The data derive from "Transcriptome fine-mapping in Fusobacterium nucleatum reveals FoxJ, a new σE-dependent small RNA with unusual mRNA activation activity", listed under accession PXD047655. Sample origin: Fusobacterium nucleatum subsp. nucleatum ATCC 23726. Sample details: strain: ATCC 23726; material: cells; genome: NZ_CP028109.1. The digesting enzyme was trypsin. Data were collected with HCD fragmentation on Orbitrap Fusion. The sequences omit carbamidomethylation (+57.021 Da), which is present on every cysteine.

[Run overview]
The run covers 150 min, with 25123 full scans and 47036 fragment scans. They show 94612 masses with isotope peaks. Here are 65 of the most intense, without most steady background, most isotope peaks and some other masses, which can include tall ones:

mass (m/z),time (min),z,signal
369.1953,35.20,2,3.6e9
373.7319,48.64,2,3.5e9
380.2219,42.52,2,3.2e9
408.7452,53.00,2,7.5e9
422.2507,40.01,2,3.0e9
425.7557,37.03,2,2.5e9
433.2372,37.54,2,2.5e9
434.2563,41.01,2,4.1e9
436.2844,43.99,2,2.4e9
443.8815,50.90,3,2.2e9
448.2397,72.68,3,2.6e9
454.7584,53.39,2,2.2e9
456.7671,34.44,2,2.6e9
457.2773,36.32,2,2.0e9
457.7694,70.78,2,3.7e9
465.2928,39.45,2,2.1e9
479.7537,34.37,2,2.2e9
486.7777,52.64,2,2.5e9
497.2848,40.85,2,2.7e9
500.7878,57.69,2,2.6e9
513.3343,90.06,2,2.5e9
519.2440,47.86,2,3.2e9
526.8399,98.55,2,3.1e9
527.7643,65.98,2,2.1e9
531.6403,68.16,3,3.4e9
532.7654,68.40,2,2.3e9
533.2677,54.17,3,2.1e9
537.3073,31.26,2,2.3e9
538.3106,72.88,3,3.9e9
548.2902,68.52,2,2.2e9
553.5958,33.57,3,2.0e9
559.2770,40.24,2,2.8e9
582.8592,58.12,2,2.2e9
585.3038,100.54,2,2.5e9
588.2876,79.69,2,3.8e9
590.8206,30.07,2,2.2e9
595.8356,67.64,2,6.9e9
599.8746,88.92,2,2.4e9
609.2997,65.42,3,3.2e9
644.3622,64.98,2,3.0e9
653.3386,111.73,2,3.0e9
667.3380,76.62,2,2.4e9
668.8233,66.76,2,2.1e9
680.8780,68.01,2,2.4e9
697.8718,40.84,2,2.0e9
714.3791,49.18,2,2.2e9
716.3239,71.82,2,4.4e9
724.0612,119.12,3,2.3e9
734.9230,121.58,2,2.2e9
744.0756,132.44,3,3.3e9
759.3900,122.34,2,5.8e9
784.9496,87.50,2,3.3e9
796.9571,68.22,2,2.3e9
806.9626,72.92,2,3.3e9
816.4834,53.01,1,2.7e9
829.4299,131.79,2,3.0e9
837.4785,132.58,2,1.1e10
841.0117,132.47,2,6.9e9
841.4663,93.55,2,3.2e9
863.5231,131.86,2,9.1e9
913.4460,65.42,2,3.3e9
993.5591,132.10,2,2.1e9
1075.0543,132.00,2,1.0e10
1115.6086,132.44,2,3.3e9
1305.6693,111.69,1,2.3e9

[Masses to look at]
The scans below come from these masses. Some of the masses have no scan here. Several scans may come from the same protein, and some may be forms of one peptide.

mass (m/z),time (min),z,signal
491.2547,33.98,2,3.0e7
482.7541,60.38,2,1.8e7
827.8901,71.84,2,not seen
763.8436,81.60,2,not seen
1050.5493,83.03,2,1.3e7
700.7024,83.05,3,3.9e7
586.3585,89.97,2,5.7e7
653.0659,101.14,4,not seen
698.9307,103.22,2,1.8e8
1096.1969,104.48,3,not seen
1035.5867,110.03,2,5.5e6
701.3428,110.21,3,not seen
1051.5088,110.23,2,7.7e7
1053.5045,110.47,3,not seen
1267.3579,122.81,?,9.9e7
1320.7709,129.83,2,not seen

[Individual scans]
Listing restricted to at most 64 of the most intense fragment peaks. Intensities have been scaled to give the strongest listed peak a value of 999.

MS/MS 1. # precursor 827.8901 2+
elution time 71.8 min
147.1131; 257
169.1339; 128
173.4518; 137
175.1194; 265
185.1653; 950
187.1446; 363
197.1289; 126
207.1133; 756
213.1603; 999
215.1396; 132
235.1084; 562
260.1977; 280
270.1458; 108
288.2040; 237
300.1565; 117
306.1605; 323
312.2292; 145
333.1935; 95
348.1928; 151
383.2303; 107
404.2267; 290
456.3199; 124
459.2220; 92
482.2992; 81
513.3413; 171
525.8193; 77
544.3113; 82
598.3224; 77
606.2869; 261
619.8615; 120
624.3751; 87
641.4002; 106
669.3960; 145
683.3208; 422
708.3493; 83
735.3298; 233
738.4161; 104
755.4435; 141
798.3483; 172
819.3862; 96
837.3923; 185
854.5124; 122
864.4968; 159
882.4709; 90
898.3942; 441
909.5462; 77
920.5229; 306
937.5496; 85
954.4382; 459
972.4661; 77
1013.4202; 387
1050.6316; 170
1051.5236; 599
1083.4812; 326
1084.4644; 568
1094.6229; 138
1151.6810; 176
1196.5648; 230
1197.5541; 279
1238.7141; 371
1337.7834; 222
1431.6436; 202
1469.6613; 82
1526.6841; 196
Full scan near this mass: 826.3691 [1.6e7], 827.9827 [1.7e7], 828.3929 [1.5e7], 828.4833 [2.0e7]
Candidate peptides:
1. KGSGELEGVDFTEMR, probability 99%
Matched peaks: 175.1194 [y(1)+]; 306.1605 [y(2)+]; 459.2220 [b(5)+]; 683.3208 [y(5)+]; 735.3298 [y(13)++]; 798.3483 [y(6)+]; 819.3862 [precursor-NH3++]; 954.4382 [y(8)+]; 972.4661 [b(10)+]; 1083.4812 [y(9)+]; 1196.5648 [y(10)+]; 1469.6613 [y(13)+]; 1526.6841 [y(14)+]

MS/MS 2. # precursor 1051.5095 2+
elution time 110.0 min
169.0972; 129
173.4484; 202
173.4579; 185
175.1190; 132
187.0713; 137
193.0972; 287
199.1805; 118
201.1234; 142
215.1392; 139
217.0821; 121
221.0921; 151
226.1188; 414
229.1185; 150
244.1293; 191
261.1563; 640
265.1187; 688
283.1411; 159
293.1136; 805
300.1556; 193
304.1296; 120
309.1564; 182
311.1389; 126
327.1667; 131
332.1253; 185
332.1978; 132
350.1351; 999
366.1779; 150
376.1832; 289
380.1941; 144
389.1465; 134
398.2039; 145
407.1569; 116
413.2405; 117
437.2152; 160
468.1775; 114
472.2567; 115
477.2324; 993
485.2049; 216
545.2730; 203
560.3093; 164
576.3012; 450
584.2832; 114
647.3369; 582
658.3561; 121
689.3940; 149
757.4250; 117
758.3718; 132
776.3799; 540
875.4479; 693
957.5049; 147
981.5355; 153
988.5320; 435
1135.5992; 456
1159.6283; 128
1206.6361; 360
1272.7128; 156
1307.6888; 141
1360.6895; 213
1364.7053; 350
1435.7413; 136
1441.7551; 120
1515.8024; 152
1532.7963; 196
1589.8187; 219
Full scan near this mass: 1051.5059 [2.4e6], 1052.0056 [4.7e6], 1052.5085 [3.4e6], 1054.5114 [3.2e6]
Candidate peptides:
1. YEGYGPAGTAFIVEAVTDNK, probability 99%
Matched peaks: 169.0972 [int. PA]; 187.0713 [int. EG]; 193.0972 [int. GY-CO]; 201.1234 [int. VT]; 217.0821 [int. TD]; 221.0921 [int. GY]; 226.1188 [int. GPA]; 229.1185 [int. VE]; 244.1293 [y(2)-NH3+]; 261.1563 [y(2)+]; 265.1187 [a(2)+]; 283.1411 [int. GPAG]; 293.1136 [b(2)+]; 300.1556 [int. VEA]; 327.1667 [int. PAGT]; 332.1253 [b(3)-H2O+]; 332.1978 [int. AFI]; 350.1351 [b(3)+]; 376.1832 [y(3)+]; 398.2039 [int. PAGTA]; 407.1569 [int. EGYG]; 413.2405 [int. IVEA]; 477.2324 [y(4)+]; 545.2730 [int. PAGTAF]; 576.3012 [y(5)+]; 647.3369 [y(6)+]; 758.3718 [y(7)-H2O+]; 776.3799 [y(7)+]; 875.4479 [y(8)+]; 988.5320 [y(9)+]; 1135.5992 [y(10)+]; 1206.6361 [y(11)+]; 1307.6888 [y(12)+]; 1364.7053 [y(13)+]; 1435.7413 [y(14)+]; 1532.7963 [y(15)+]; 1589.8187 [y(16)+]

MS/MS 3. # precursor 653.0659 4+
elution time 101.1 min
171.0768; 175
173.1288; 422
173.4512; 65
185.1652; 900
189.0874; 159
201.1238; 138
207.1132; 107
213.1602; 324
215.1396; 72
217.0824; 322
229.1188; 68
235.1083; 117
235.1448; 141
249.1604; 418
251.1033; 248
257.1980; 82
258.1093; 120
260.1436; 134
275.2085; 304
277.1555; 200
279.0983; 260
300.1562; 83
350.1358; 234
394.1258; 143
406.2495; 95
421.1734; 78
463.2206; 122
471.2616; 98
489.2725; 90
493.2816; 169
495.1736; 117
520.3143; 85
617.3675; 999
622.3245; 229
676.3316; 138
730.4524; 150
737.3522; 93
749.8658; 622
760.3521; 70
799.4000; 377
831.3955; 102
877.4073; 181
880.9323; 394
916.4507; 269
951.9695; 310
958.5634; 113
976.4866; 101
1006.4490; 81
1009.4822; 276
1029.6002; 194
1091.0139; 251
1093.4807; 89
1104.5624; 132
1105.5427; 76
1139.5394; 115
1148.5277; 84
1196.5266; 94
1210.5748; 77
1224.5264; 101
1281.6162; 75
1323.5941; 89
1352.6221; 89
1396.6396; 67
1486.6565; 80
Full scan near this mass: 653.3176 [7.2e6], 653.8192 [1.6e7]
Candidate peptides:
1. VLTDYDAAYVFTRDELDESMKK, probability 99%
Matched peaks: 185.1652 [a(2)+]; 189.0874 [int. TD-CO]; 201.1238 [int. LD-CO]; 207.1132 [int. AY-CO]; 213.1602 [b(2)+]; 215.1396 [int. LT]; 217.0824 [int. TD]; 229.1188 [int. LD]; 235.1083 [int. AY]; 251.1033 [int. DY-CO]; 257.1980 [y(2)-H2O+]; 258.1093 [int. DAA]; 260.1436 [int. MK]; 275.2085 [y(2)+]; 279.0983 [int. DY]; 350.1358 [int. YDA]; 394.1258 [int. DYD]; 406.2495 [y(3)+]; 421.1734 [int. YDAA]; 493.2816 [y(4)+]; 495.1736 [int. TDYD]; 622.3245 [y(5)+]; 676.3316 [y(11)++]; 737.3522 [y(6)+]; 749.8658 [y(12)++]; 760.3521 [b(7)-H2O+]; 799.4000 [y(13)++]; 831.3955 [b(8)-H2O+]; 880.9323 [y(14)++]; 916.4507 [y(15)++]; 951.9695 [y(16)++]; 1009.4822 [y(17)++]; 1091.0139 [y(18)++]; 1148.5277 [y(19)++]

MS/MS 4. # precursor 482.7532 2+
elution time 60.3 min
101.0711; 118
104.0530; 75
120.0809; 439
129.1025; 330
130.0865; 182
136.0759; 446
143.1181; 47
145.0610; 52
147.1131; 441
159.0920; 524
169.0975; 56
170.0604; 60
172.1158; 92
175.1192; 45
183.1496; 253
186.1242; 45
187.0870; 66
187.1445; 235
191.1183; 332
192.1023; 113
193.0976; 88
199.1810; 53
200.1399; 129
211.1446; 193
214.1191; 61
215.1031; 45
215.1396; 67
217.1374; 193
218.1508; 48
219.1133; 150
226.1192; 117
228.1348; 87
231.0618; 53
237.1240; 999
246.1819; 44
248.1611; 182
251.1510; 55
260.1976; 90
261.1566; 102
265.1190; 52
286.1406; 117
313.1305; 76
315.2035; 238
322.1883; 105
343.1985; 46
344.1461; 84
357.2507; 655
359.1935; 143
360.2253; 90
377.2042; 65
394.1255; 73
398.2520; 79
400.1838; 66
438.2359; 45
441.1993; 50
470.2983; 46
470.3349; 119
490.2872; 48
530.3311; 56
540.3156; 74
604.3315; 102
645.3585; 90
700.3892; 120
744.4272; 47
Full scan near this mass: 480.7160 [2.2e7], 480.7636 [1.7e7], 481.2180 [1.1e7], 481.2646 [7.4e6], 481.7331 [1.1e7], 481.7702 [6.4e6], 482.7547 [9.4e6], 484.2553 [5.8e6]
Candidate peptides:
1. TYDDIPIK, probability 99%
Matched peaks: 129.1025 [y(1)-H2O+]; 130.0865 [y(1)-NH3+]; 136.0759 [imm. Y]; 147.1131 [y(1)+]; 237.1240 [a(2)+]; 260.1976 [y(2)+]; 265.1190 [b(2)+]; 344.1461 [int. DDI]; 357.2507 [y(3)+]; 394.1255 [int. YDD]; 441.1993 [int. DDIP]; 470.3349 [y(4)+]; 700.3892 [y(6)+]

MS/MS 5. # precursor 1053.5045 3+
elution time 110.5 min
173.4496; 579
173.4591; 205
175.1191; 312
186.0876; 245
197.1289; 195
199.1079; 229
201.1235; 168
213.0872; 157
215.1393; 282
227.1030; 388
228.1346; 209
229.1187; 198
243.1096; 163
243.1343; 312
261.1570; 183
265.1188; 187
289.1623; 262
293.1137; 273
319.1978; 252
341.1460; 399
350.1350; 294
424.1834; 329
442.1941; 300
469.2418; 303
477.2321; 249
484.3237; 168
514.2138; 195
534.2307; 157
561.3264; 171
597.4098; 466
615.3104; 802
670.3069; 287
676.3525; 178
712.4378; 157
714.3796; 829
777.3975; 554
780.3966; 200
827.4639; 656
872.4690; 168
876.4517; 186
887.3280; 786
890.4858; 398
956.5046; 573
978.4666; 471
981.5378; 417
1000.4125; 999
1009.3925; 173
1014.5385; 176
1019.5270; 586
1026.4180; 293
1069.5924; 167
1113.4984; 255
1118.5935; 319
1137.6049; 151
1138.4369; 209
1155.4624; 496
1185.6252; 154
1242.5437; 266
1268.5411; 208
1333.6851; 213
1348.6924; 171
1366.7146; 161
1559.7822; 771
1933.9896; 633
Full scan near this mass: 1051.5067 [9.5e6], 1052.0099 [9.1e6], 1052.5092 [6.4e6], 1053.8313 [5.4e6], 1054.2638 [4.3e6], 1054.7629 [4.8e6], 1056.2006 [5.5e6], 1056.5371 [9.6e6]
Candidate peptides:
1. NAGYQYEEAEISMIPENTVEITDLETAK, probability 90%
Matched peaks: 186.0876 [b(2)+]; 201.1235 [y(2)-NH3+]; 243.1096 [b(3)+]; 319.1978 [y(3)+]; 341.1460 [int. PEN]; 442.1941 [int. PENT]; 534.2307 [b(5)+]; 561.3264 [y(5)+]; 670.3069 [int. PENTVE]; 676.3525 [y(6)+]; 777.3975 [y(7)+]; 780.3966 [y(14)++]; 872.4690 [y(8)-H2O+]; 890.4858 [y(8)+]; 1009.3925 [b(9)-NH3+]; 1019.5270 [y(9)+]; 1026.4180 [b(9)+]; 1118.5935 [y(10)+]; 1138.4369 [b(10)-NH3+]; 1155.4624 [b(10)+]; 1268.5411 [b(11)+]; 1333.6851 [y(12)+]; 1559.7822 [y(14)+]

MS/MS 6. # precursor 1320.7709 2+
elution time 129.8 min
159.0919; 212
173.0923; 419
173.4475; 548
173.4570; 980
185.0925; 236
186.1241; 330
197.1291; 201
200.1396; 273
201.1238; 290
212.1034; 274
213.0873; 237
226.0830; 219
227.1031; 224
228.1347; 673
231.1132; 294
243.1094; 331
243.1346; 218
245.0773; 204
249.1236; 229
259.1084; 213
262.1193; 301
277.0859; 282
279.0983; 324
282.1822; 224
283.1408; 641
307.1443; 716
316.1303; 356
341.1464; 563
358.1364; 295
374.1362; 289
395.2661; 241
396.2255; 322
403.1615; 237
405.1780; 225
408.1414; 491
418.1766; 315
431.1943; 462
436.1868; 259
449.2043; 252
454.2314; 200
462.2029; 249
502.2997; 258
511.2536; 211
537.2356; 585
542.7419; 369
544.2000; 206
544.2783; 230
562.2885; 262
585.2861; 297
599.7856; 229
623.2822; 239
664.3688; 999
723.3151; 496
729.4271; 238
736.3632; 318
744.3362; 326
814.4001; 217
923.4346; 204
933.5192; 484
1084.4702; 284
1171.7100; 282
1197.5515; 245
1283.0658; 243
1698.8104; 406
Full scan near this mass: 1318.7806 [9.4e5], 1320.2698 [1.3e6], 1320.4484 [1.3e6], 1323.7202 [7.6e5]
Candidate peptides:
1. AGALTISEIIELEKPAIIIPYGSIK as its M+1 isotope, probability 60%
Matched peaks: 396.2255 [b(5)-H2O+]; 664.3688 [y(6)+]; 1171.7100 [y(11)+]

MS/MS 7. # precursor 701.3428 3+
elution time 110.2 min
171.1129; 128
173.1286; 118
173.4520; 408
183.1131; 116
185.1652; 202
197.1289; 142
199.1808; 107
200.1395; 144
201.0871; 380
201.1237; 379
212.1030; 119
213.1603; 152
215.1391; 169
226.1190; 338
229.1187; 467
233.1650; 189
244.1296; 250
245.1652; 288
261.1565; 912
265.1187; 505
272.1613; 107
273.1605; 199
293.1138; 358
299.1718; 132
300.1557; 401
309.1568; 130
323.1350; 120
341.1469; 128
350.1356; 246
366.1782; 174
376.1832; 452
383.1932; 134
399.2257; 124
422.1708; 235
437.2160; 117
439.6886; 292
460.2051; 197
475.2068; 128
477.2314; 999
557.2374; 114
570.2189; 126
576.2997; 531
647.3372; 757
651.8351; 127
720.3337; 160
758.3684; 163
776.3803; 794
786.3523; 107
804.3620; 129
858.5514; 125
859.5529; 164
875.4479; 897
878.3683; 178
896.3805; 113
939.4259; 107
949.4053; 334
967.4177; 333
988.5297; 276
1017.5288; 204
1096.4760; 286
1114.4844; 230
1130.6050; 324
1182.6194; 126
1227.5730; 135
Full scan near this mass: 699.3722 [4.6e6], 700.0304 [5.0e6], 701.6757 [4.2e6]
Same neutral mass as scan 2, at another charge and at about the same time. Shared peaks include scan 2's y(2)+, y(3)+, y(4)+, y(5)+, y(6)+, y(7)+, y(8)+ and y(9)+.
Candidate peptides:
1. YEGYGPAGTAFIVEAVTDNK, probability 99%
Matched peaks: 171.1129 [int. AV]; 173.1286 [int. VT-CO]; 183.1131 [int. VT-H2O]; 185.1652 [int. IV-CO]; 201.0871 [int. EA]; 201.1237 [int. VT]; 213.1603 [int. IV]; 226.1190 [int. GPA]; 229.1187 [int. VE]; 244.1296 [y(2)-NH3+]; 261.1565 [y(2)+]; 265.1187 [a(2)+]; 272.1613 [int. AVT]; 293.1138 [b(2)+]; 300.1557 [int. VEA]; 350.1356 [b(3)+]; 376.1832 [y(3)+]; 399.2257 [int. VEAV]; 460.2051 [y(4)-NH3+]; 477.2314 [y(4)+]; 570.2189 [b(5)+]; 576.2997 [y(5)+]; 647.3372 [y(6)+]; 758.3684 [y(7)-H2O+]; 776.3803 [y(7)+]; 875.4479 [y(8)+]; 878.3683 [b(9)-H2O+]; 896.3805 [b(9)+]; 939.4259 [a(10)+]; 949.4053 [b(10)-H2O+]; 967.4177 [b(10)+]; 988.5297 [y(9)+]; 1096.4760 [b(11)-H2O+]; 1114.4844 [b(11)+]; 1227.5730 [b(12)+]

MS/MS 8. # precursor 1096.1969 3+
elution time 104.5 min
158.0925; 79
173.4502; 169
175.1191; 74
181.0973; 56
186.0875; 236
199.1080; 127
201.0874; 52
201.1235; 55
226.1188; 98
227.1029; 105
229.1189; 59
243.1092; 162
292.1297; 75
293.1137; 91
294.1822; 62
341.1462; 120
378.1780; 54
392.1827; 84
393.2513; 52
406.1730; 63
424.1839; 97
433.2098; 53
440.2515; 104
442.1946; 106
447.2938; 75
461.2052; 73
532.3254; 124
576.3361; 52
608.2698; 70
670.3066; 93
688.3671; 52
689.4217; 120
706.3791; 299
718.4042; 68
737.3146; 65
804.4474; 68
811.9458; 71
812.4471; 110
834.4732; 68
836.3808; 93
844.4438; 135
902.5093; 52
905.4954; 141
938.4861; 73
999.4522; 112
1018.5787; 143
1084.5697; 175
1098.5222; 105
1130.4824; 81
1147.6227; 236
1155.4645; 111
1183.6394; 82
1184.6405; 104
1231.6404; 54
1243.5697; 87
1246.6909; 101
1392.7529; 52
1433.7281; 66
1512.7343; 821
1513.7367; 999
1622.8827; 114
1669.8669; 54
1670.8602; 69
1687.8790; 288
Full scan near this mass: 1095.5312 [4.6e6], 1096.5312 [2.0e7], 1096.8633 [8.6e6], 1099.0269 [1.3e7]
Compared with scan 5, this peptide measures about 128.08 Da heavier. Recurring here: scan 5's b(2)+, b(3)+ and b(10)+. Shifted by that mass: scan 5's y(6)+ to 804.4474 (y(7)+ here), y(7)+ to 905.4954 (y(8)+ here), y(8)+ to 1018.5787 (y(9)+ here), y(9)+ to 1147.6227 (y(10)+ here), y(10)+ to 1246.6909 (y(11)+ here).
Candidate peptides:
1. NAGYQYEEAEISMIPENTVEITDLETAKK, probability 90%
Matched peaks: 158.0925 [a(2)+]; 186.0875 [b(2)+]; 243.1092 [b(3)+]; 292.1297 [int. AGY]; 341.1462 [int. PEN]; 378.1780 [a(4)+]; 406.1730 [b(4)+]; 442.1946 [int. PENT]; 447.2938 [y(4)+]; 461.2052 [int. EISM]; 576.3361 [y(5)+]; 670.3066 [int. PENTVE]; 689.4217 [y(6)+]; 804.4474 [y(7)+]; 844.4438 [y(15)++]; 905.4954 [y(8)+]; 1018.5787 [y(9)+]; 1147.6227 [y(10)+]; 1155.4645 [b(10)+]; 1246.6909 [y(11)+]; 1513.7367 [y(26)-H2O++]; 1669.8669 [y(15)-H2O+]; 1670.8602 [y(15)-NH3+]; 1687.8790 [y(15)+]

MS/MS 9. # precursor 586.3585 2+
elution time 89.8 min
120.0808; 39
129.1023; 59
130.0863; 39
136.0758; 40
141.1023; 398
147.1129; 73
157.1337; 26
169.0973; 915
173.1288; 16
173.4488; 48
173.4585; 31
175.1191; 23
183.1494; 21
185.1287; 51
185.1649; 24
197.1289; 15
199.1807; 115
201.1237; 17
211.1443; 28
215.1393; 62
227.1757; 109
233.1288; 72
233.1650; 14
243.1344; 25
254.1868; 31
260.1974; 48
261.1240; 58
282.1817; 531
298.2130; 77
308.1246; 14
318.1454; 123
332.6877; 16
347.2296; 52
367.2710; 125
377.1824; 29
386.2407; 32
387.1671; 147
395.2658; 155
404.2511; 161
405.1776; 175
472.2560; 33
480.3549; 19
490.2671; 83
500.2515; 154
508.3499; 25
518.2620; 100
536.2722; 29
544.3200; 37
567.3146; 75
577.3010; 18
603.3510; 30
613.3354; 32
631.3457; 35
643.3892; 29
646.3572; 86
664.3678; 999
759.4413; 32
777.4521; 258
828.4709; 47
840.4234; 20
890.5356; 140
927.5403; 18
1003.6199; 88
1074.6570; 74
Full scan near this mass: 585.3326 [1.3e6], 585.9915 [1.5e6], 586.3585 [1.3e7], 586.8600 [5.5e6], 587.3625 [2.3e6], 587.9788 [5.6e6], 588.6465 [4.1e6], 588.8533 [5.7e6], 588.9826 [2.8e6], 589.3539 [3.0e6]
Candidate peptides:
1. PAIIIPYGSIK, probability 99%
Matched peaks: 129.1023 [y(1)-H2O+]; 130.0863 [y(1)-NH3+]; 136.0758 [imm. Y]; 141.1023 [a(2)+]; 147.1129 [y(1)+]; 157.1337 [int. AI-CO]; 169.0973 [b(2)+]; 173.1288 [int. SI-CO]; 183.1494 [int. IP-CO]; 185.1287 [int. AI]; 199.1807 [int. II-CO]; 201.1237 [int. SI]; 211.1443 [int. IP]; 227.1757 [int. II]; 233.1288 [int. PY-CO]; 254.1868 [a(3)+]; 260.1974 [y(2)+]; 261.1240 [int. PY]; 282.1817 [b(3)+]; 298.2130 [int. AII]; 308.1246 [int. YGS]; 318.1454 [int. PYG]; 332.6877 [y(6)++]; 347.2296 [y(3)+]; 367.2710 [a(4)+]; 386.2407 [y(4)-H2O+]; 395.2658 [b(4)+]; 404.2511 [y(4)+]; 405.1776 [int. PYGS]; 480.3549 [a(5)+]; 508.3499 [b(5)+]; 518.2620 [int. PYGSI]; 567.3146 [y(5)+]; 646.3572 [y(6)-H2O+]; 664.3678 [y(6)+]; 759.4413 [y(7)-H2O+]; 777.4521 [y(7)+]; 890.5356 [y(8)+]; 1003.6199 [y(9)+]; 1074.6570 [y(10)+]

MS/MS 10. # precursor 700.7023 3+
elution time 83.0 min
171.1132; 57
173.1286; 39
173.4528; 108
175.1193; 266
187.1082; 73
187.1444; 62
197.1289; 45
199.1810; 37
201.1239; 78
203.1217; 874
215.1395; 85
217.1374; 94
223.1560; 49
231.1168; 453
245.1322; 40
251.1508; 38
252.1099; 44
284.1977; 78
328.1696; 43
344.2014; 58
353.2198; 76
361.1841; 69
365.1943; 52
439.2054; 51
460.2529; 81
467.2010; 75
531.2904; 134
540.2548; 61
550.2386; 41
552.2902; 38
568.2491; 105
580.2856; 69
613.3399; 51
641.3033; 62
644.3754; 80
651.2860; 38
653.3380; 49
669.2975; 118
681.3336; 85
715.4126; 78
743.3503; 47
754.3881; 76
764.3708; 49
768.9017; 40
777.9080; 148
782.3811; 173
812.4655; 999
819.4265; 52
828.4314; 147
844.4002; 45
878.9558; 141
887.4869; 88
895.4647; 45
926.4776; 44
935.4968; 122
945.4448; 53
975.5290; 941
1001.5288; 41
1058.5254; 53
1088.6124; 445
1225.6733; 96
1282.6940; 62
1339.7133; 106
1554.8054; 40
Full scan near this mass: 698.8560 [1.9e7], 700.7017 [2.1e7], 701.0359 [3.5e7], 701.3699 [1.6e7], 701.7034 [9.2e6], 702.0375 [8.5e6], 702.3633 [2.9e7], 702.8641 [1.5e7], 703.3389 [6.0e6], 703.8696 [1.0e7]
Candidate peptides:
1. VMLTTGGTGGHIYPALAVADR, probability 99%
Matched peaks: 171.1132 [int. AV]; 175.1193 [y(1)+]; 187.1444 [int. LT-CO]; 197.1289 [int. LT-H2O]; 203.1217 [a(2)+]; 215.1395 [int. LT]; 217.1374 [int. ML-CO]; 223.1560 [int. HI-CO]; 231.1168 [b(2)+]; 245.1322 [int. ML]; 251.1508 [int. HI]; 252.1099 [int. GGH]; 284.1977 [int. LAV]; 344.2014 [b(3)+]; 353.2198 [int. PALA]; 361.1841 [y(3)+]; 365.1943 [int. GGHI]; 460.2529 [y(4)+]; 531.2904 [y(5)+]; 613.3399 [y(11)++]; 644.3754 [y(6)+]; 715.4126 [y(7)+]; 768.9017 [y(16)-H2O++]; 777.9080 [y(16)++]; 812.4655 [y(8)+]; 819.4265 [y(17)-H2O++]; 828.4314 [y(17)++]; 878.9558 [y(18)++]; 935.4968 [y(19)++]; 975.5290 [y(9)+]; 1088.6124 [y(10)+]; 1225.6733 [y(11)+]; 1282.6940 [y(12)+]; 1339.7133 [y(13)+]; 1554.8054 [y(16)+]

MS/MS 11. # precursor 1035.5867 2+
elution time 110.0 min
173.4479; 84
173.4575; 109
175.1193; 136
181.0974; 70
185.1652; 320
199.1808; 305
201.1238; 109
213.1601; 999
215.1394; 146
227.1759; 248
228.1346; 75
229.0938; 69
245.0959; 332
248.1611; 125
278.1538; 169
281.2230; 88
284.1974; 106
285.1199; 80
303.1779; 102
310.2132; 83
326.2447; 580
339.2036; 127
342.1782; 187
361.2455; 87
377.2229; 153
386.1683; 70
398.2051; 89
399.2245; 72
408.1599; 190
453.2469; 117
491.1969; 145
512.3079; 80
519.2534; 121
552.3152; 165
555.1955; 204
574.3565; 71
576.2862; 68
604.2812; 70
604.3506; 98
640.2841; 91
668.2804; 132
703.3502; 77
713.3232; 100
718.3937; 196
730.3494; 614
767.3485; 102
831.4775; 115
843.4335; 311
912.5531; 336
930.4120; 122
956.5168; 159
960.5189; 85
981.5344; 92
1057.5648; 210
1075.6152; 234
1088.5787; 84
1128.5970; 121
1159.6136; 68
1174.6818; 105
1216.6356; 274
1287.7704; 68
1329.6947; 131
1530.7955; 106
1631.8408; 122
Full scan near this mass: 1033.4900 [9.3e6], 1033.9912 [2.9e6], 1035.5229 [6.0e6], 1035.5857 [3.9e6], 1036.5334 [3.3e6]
Candidate peptides:
1. VLLITGGSLGAQEINNIVMK, probability 99%
Matched peaks: 185.1652 [a(2)+]; 213.1601 [b(2)+]; 278.1538 [y(2)+]; 326.2447 [b(3)+]; 342.1782 [int. INN]; 377.2229 [y(3)+]; 386.1683 [int. GAQE]; 604.3506 [y(5)+]; 718.3937 [y(6)+]; 831.4775 [y(7)+]; 960.5189 [y(8)+]; 1088.5787 [y(9)+]; 1159.6136 [y(10)+]; 1216.6356 [y(11)+]; 1530.7955 [y(15)+]; 1631.8408 [y(16)+]

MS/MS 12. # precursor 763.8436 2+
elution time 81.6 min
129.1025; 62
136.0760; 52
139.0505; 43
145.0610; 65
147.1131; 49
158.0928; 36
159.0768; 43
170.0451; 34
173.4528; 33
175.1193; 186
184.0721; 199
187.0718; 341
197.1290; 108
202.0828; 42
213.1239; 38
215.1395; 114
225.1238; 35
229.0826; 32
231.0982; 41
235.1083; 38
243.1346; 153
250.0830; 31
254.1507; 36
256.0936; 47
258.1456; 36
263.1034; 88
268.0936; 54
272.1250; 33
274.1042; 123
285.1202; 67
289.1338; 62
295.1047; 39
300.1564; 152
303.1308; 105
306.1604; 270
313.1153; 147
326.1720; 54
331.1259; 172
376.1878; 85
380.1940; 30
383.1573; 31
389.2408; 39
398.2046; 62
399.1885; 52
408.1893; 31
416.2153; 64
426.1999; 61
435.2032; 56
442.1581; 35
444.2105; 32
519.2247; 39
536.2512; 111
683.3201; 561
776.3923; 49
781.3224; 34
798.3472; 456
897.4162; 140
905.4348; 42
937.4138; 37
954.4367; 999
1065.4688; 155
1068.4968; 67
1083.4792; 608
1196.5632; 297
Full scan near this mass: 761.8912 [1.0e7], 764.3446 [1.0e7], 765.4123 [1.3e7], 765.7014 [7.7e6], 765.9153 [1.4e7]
Against scan 1, the neutral mass is about 128.09 Da lighter. Shared peaks include that scan's y(1)+, y(2)+, y(5)+, y(6)+, y(8)+, y(9)+ and y(10)+. Moved by the same mass: scan 1's b(5)+ to 331.1259 (b(4)+ here).
Candidate peptides:
1. GSGELEGVDFTEMR, probability 99%
Matched peaks: 145.0610 [b(2)+]; 158.0928 [y(1)-NH3+]; 159.0768 [int. GE-CO]; 175.1193 [y(1)+]; 184.0721 [b(3)-H2O+]; 187.0718 [int. GE]; 202.0828 [b(3)+]; 215.1395 [int. EL-CO]; 225.1238 [int. EL-H2O]; 231.0982 [int. TE]; 235.1083 [int. DF-CO]; 243.1346 [int. EL]; 256.0936 [int. SGE-H2O]; 263.1034 [int. DF]; 272.1250 [int. GVD]; 274.1042 [int. SGE]; 289.1338 [y(2)-NH3+]; 300.1564 [int. GEL]; 303.1308 [a(4)+]; 306.1604 [y(2)+]; 313.1153 [b(4)-H2O+]; 331.1259 [b(4)+]; 416.2153 [a(5)+]; 426.1999 [b(5)-H2O+]; 435.2032 [y(3)+]; 444.2105 [b(5)+]; 519.2247 [y(4)-NH3+]; 536.2512 [y(4)+]; 683.3201 [y(5)+]; 781.3224 [y(6)-NH3+]; 798.3472 [y(6)+]; 897.4162 [y(7)+]; 937.4138 [y(8)-NH3+]; 954.4367 [y(8)+]; 1065.4688 [y(9)-H2O+]; 1083.4792 [y(9)+]; 1196.5632 [y(10)+]

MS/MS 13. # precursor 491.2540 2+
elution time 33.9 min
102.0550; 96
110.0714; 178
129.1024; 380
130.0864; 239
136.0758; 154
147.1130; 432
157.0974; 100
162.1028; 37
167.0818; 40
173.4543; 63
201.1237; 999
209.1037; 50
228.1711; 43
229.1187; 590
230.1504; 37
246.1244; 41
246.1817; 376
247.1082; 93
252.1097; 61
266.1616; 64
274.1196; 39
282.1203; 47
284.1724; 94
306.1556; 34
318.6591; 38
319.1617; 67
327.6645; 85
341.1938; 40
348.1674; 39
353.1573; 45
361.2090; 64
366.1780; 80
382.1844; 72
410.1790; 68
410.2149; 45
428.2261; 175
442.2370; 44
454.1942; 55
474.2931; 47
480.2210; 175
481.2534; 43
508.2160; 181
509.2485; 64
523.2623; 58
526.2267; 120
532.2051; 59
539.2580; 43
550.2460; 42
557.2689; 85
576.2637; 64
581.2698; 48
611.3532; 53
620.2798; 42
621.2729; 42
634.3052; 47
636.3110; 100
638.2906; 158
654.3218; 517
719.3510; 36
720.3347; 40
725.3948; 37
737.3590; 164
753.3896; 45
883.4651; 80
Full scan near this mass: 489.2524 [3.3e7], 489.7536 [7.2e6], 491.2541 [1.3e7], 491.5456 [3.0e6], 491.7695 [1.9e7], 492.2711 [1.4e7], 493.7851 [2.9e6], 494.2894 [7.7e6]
Candidate peptides:
1. DLVPESGHK, probability 99%
Matched peaks: 102.0550 [imm. E]; 110.0714 [imm. H]; 129.1024 [y(1)-H2O+]; 130.0864 [y(1)-NH3+]; 147.1130 [y(1)+]; 201.1237 [a(2)+]; 229.1187 [b(2)+]; 266.1616 [y(2)-H2O+]; 282.1203 [int. SGH]; 284.1724 [y(2)+]; 318.6591 [y(6)-H2O++]; 327.6645 [y(6)++]; 341.1938 [y(3)+]; 410.2149 [y(4)-H2O+]; 428.2261 [y(4)+]; 508.2160 [int. PESGH]; 539.2580 [y(5)-H2O+]; 557.2689 [y(5)+]; 636.3110 [y(6)-H2O+]; 654.3218 [y(6)+]; 753.3896 [y(7)+]

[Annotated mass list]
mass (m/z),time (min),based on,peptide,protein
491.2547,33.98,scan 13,DLVPESGHK,murG
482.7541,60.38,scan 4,TYDDIPIK,murG
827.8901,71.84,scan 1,KGSGELEGVDFTEMR,FN1661
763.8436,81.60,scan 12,GSGELEGVDFTEMR,FN1661
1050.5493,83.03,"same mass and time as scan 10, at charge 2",VMLTTGGTGGHIYPALAVADR,murG
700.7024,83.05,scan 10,VMLTTGGTGGHIYPALAVADR,murG
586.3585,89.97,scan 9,PAIIIPYGSIK,murG
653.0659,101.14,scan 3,VLTDYDAAYVFTRDELDESMKK,a variant or close relative of murG
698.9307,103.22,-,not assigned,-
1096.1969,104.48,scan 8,NAGYQYEEAEISMIPENTVEITDLETAKK,FN1661
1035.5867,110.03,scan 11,VLLITGGSLGAQEINNIVMK,murG
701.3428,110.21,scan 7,YEGYGPAGTAFIVEAVTDNK,FN1661
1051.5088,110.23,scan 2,YEGYGPAGTAFIVEAVTDNK,FN1661
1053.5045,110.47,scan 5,NAGYQYEEAEISMIPENTVEITDLETAK,FN1661
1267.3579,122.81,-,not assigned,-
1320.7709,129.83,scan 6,AGALTISEIIELEKPAIIIPYGSIK as its M+1 isotope (uncertain),"murG, if the peptide is right"

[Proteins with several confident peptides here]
- Scans 1, 2, 5, 7, 8 and 12: 5 peptides of Probable transcriptional regulatory protein FN1661 (FN1661, Q8RIE0). These scans cover residues 72-106 and 189-217 of its 249 residues.
- Scans 3, 4, 9, 10, 11 and 13: 6 peptides of UDP-N-acetylglucosamine--N-acetylmuramyl-(pentapeptide) pyrophosphoryl-undecaprenol N-acetylglucosamine transferase (murG, Q8R5N5) or of its close relatives. Scan 6 may belong here too.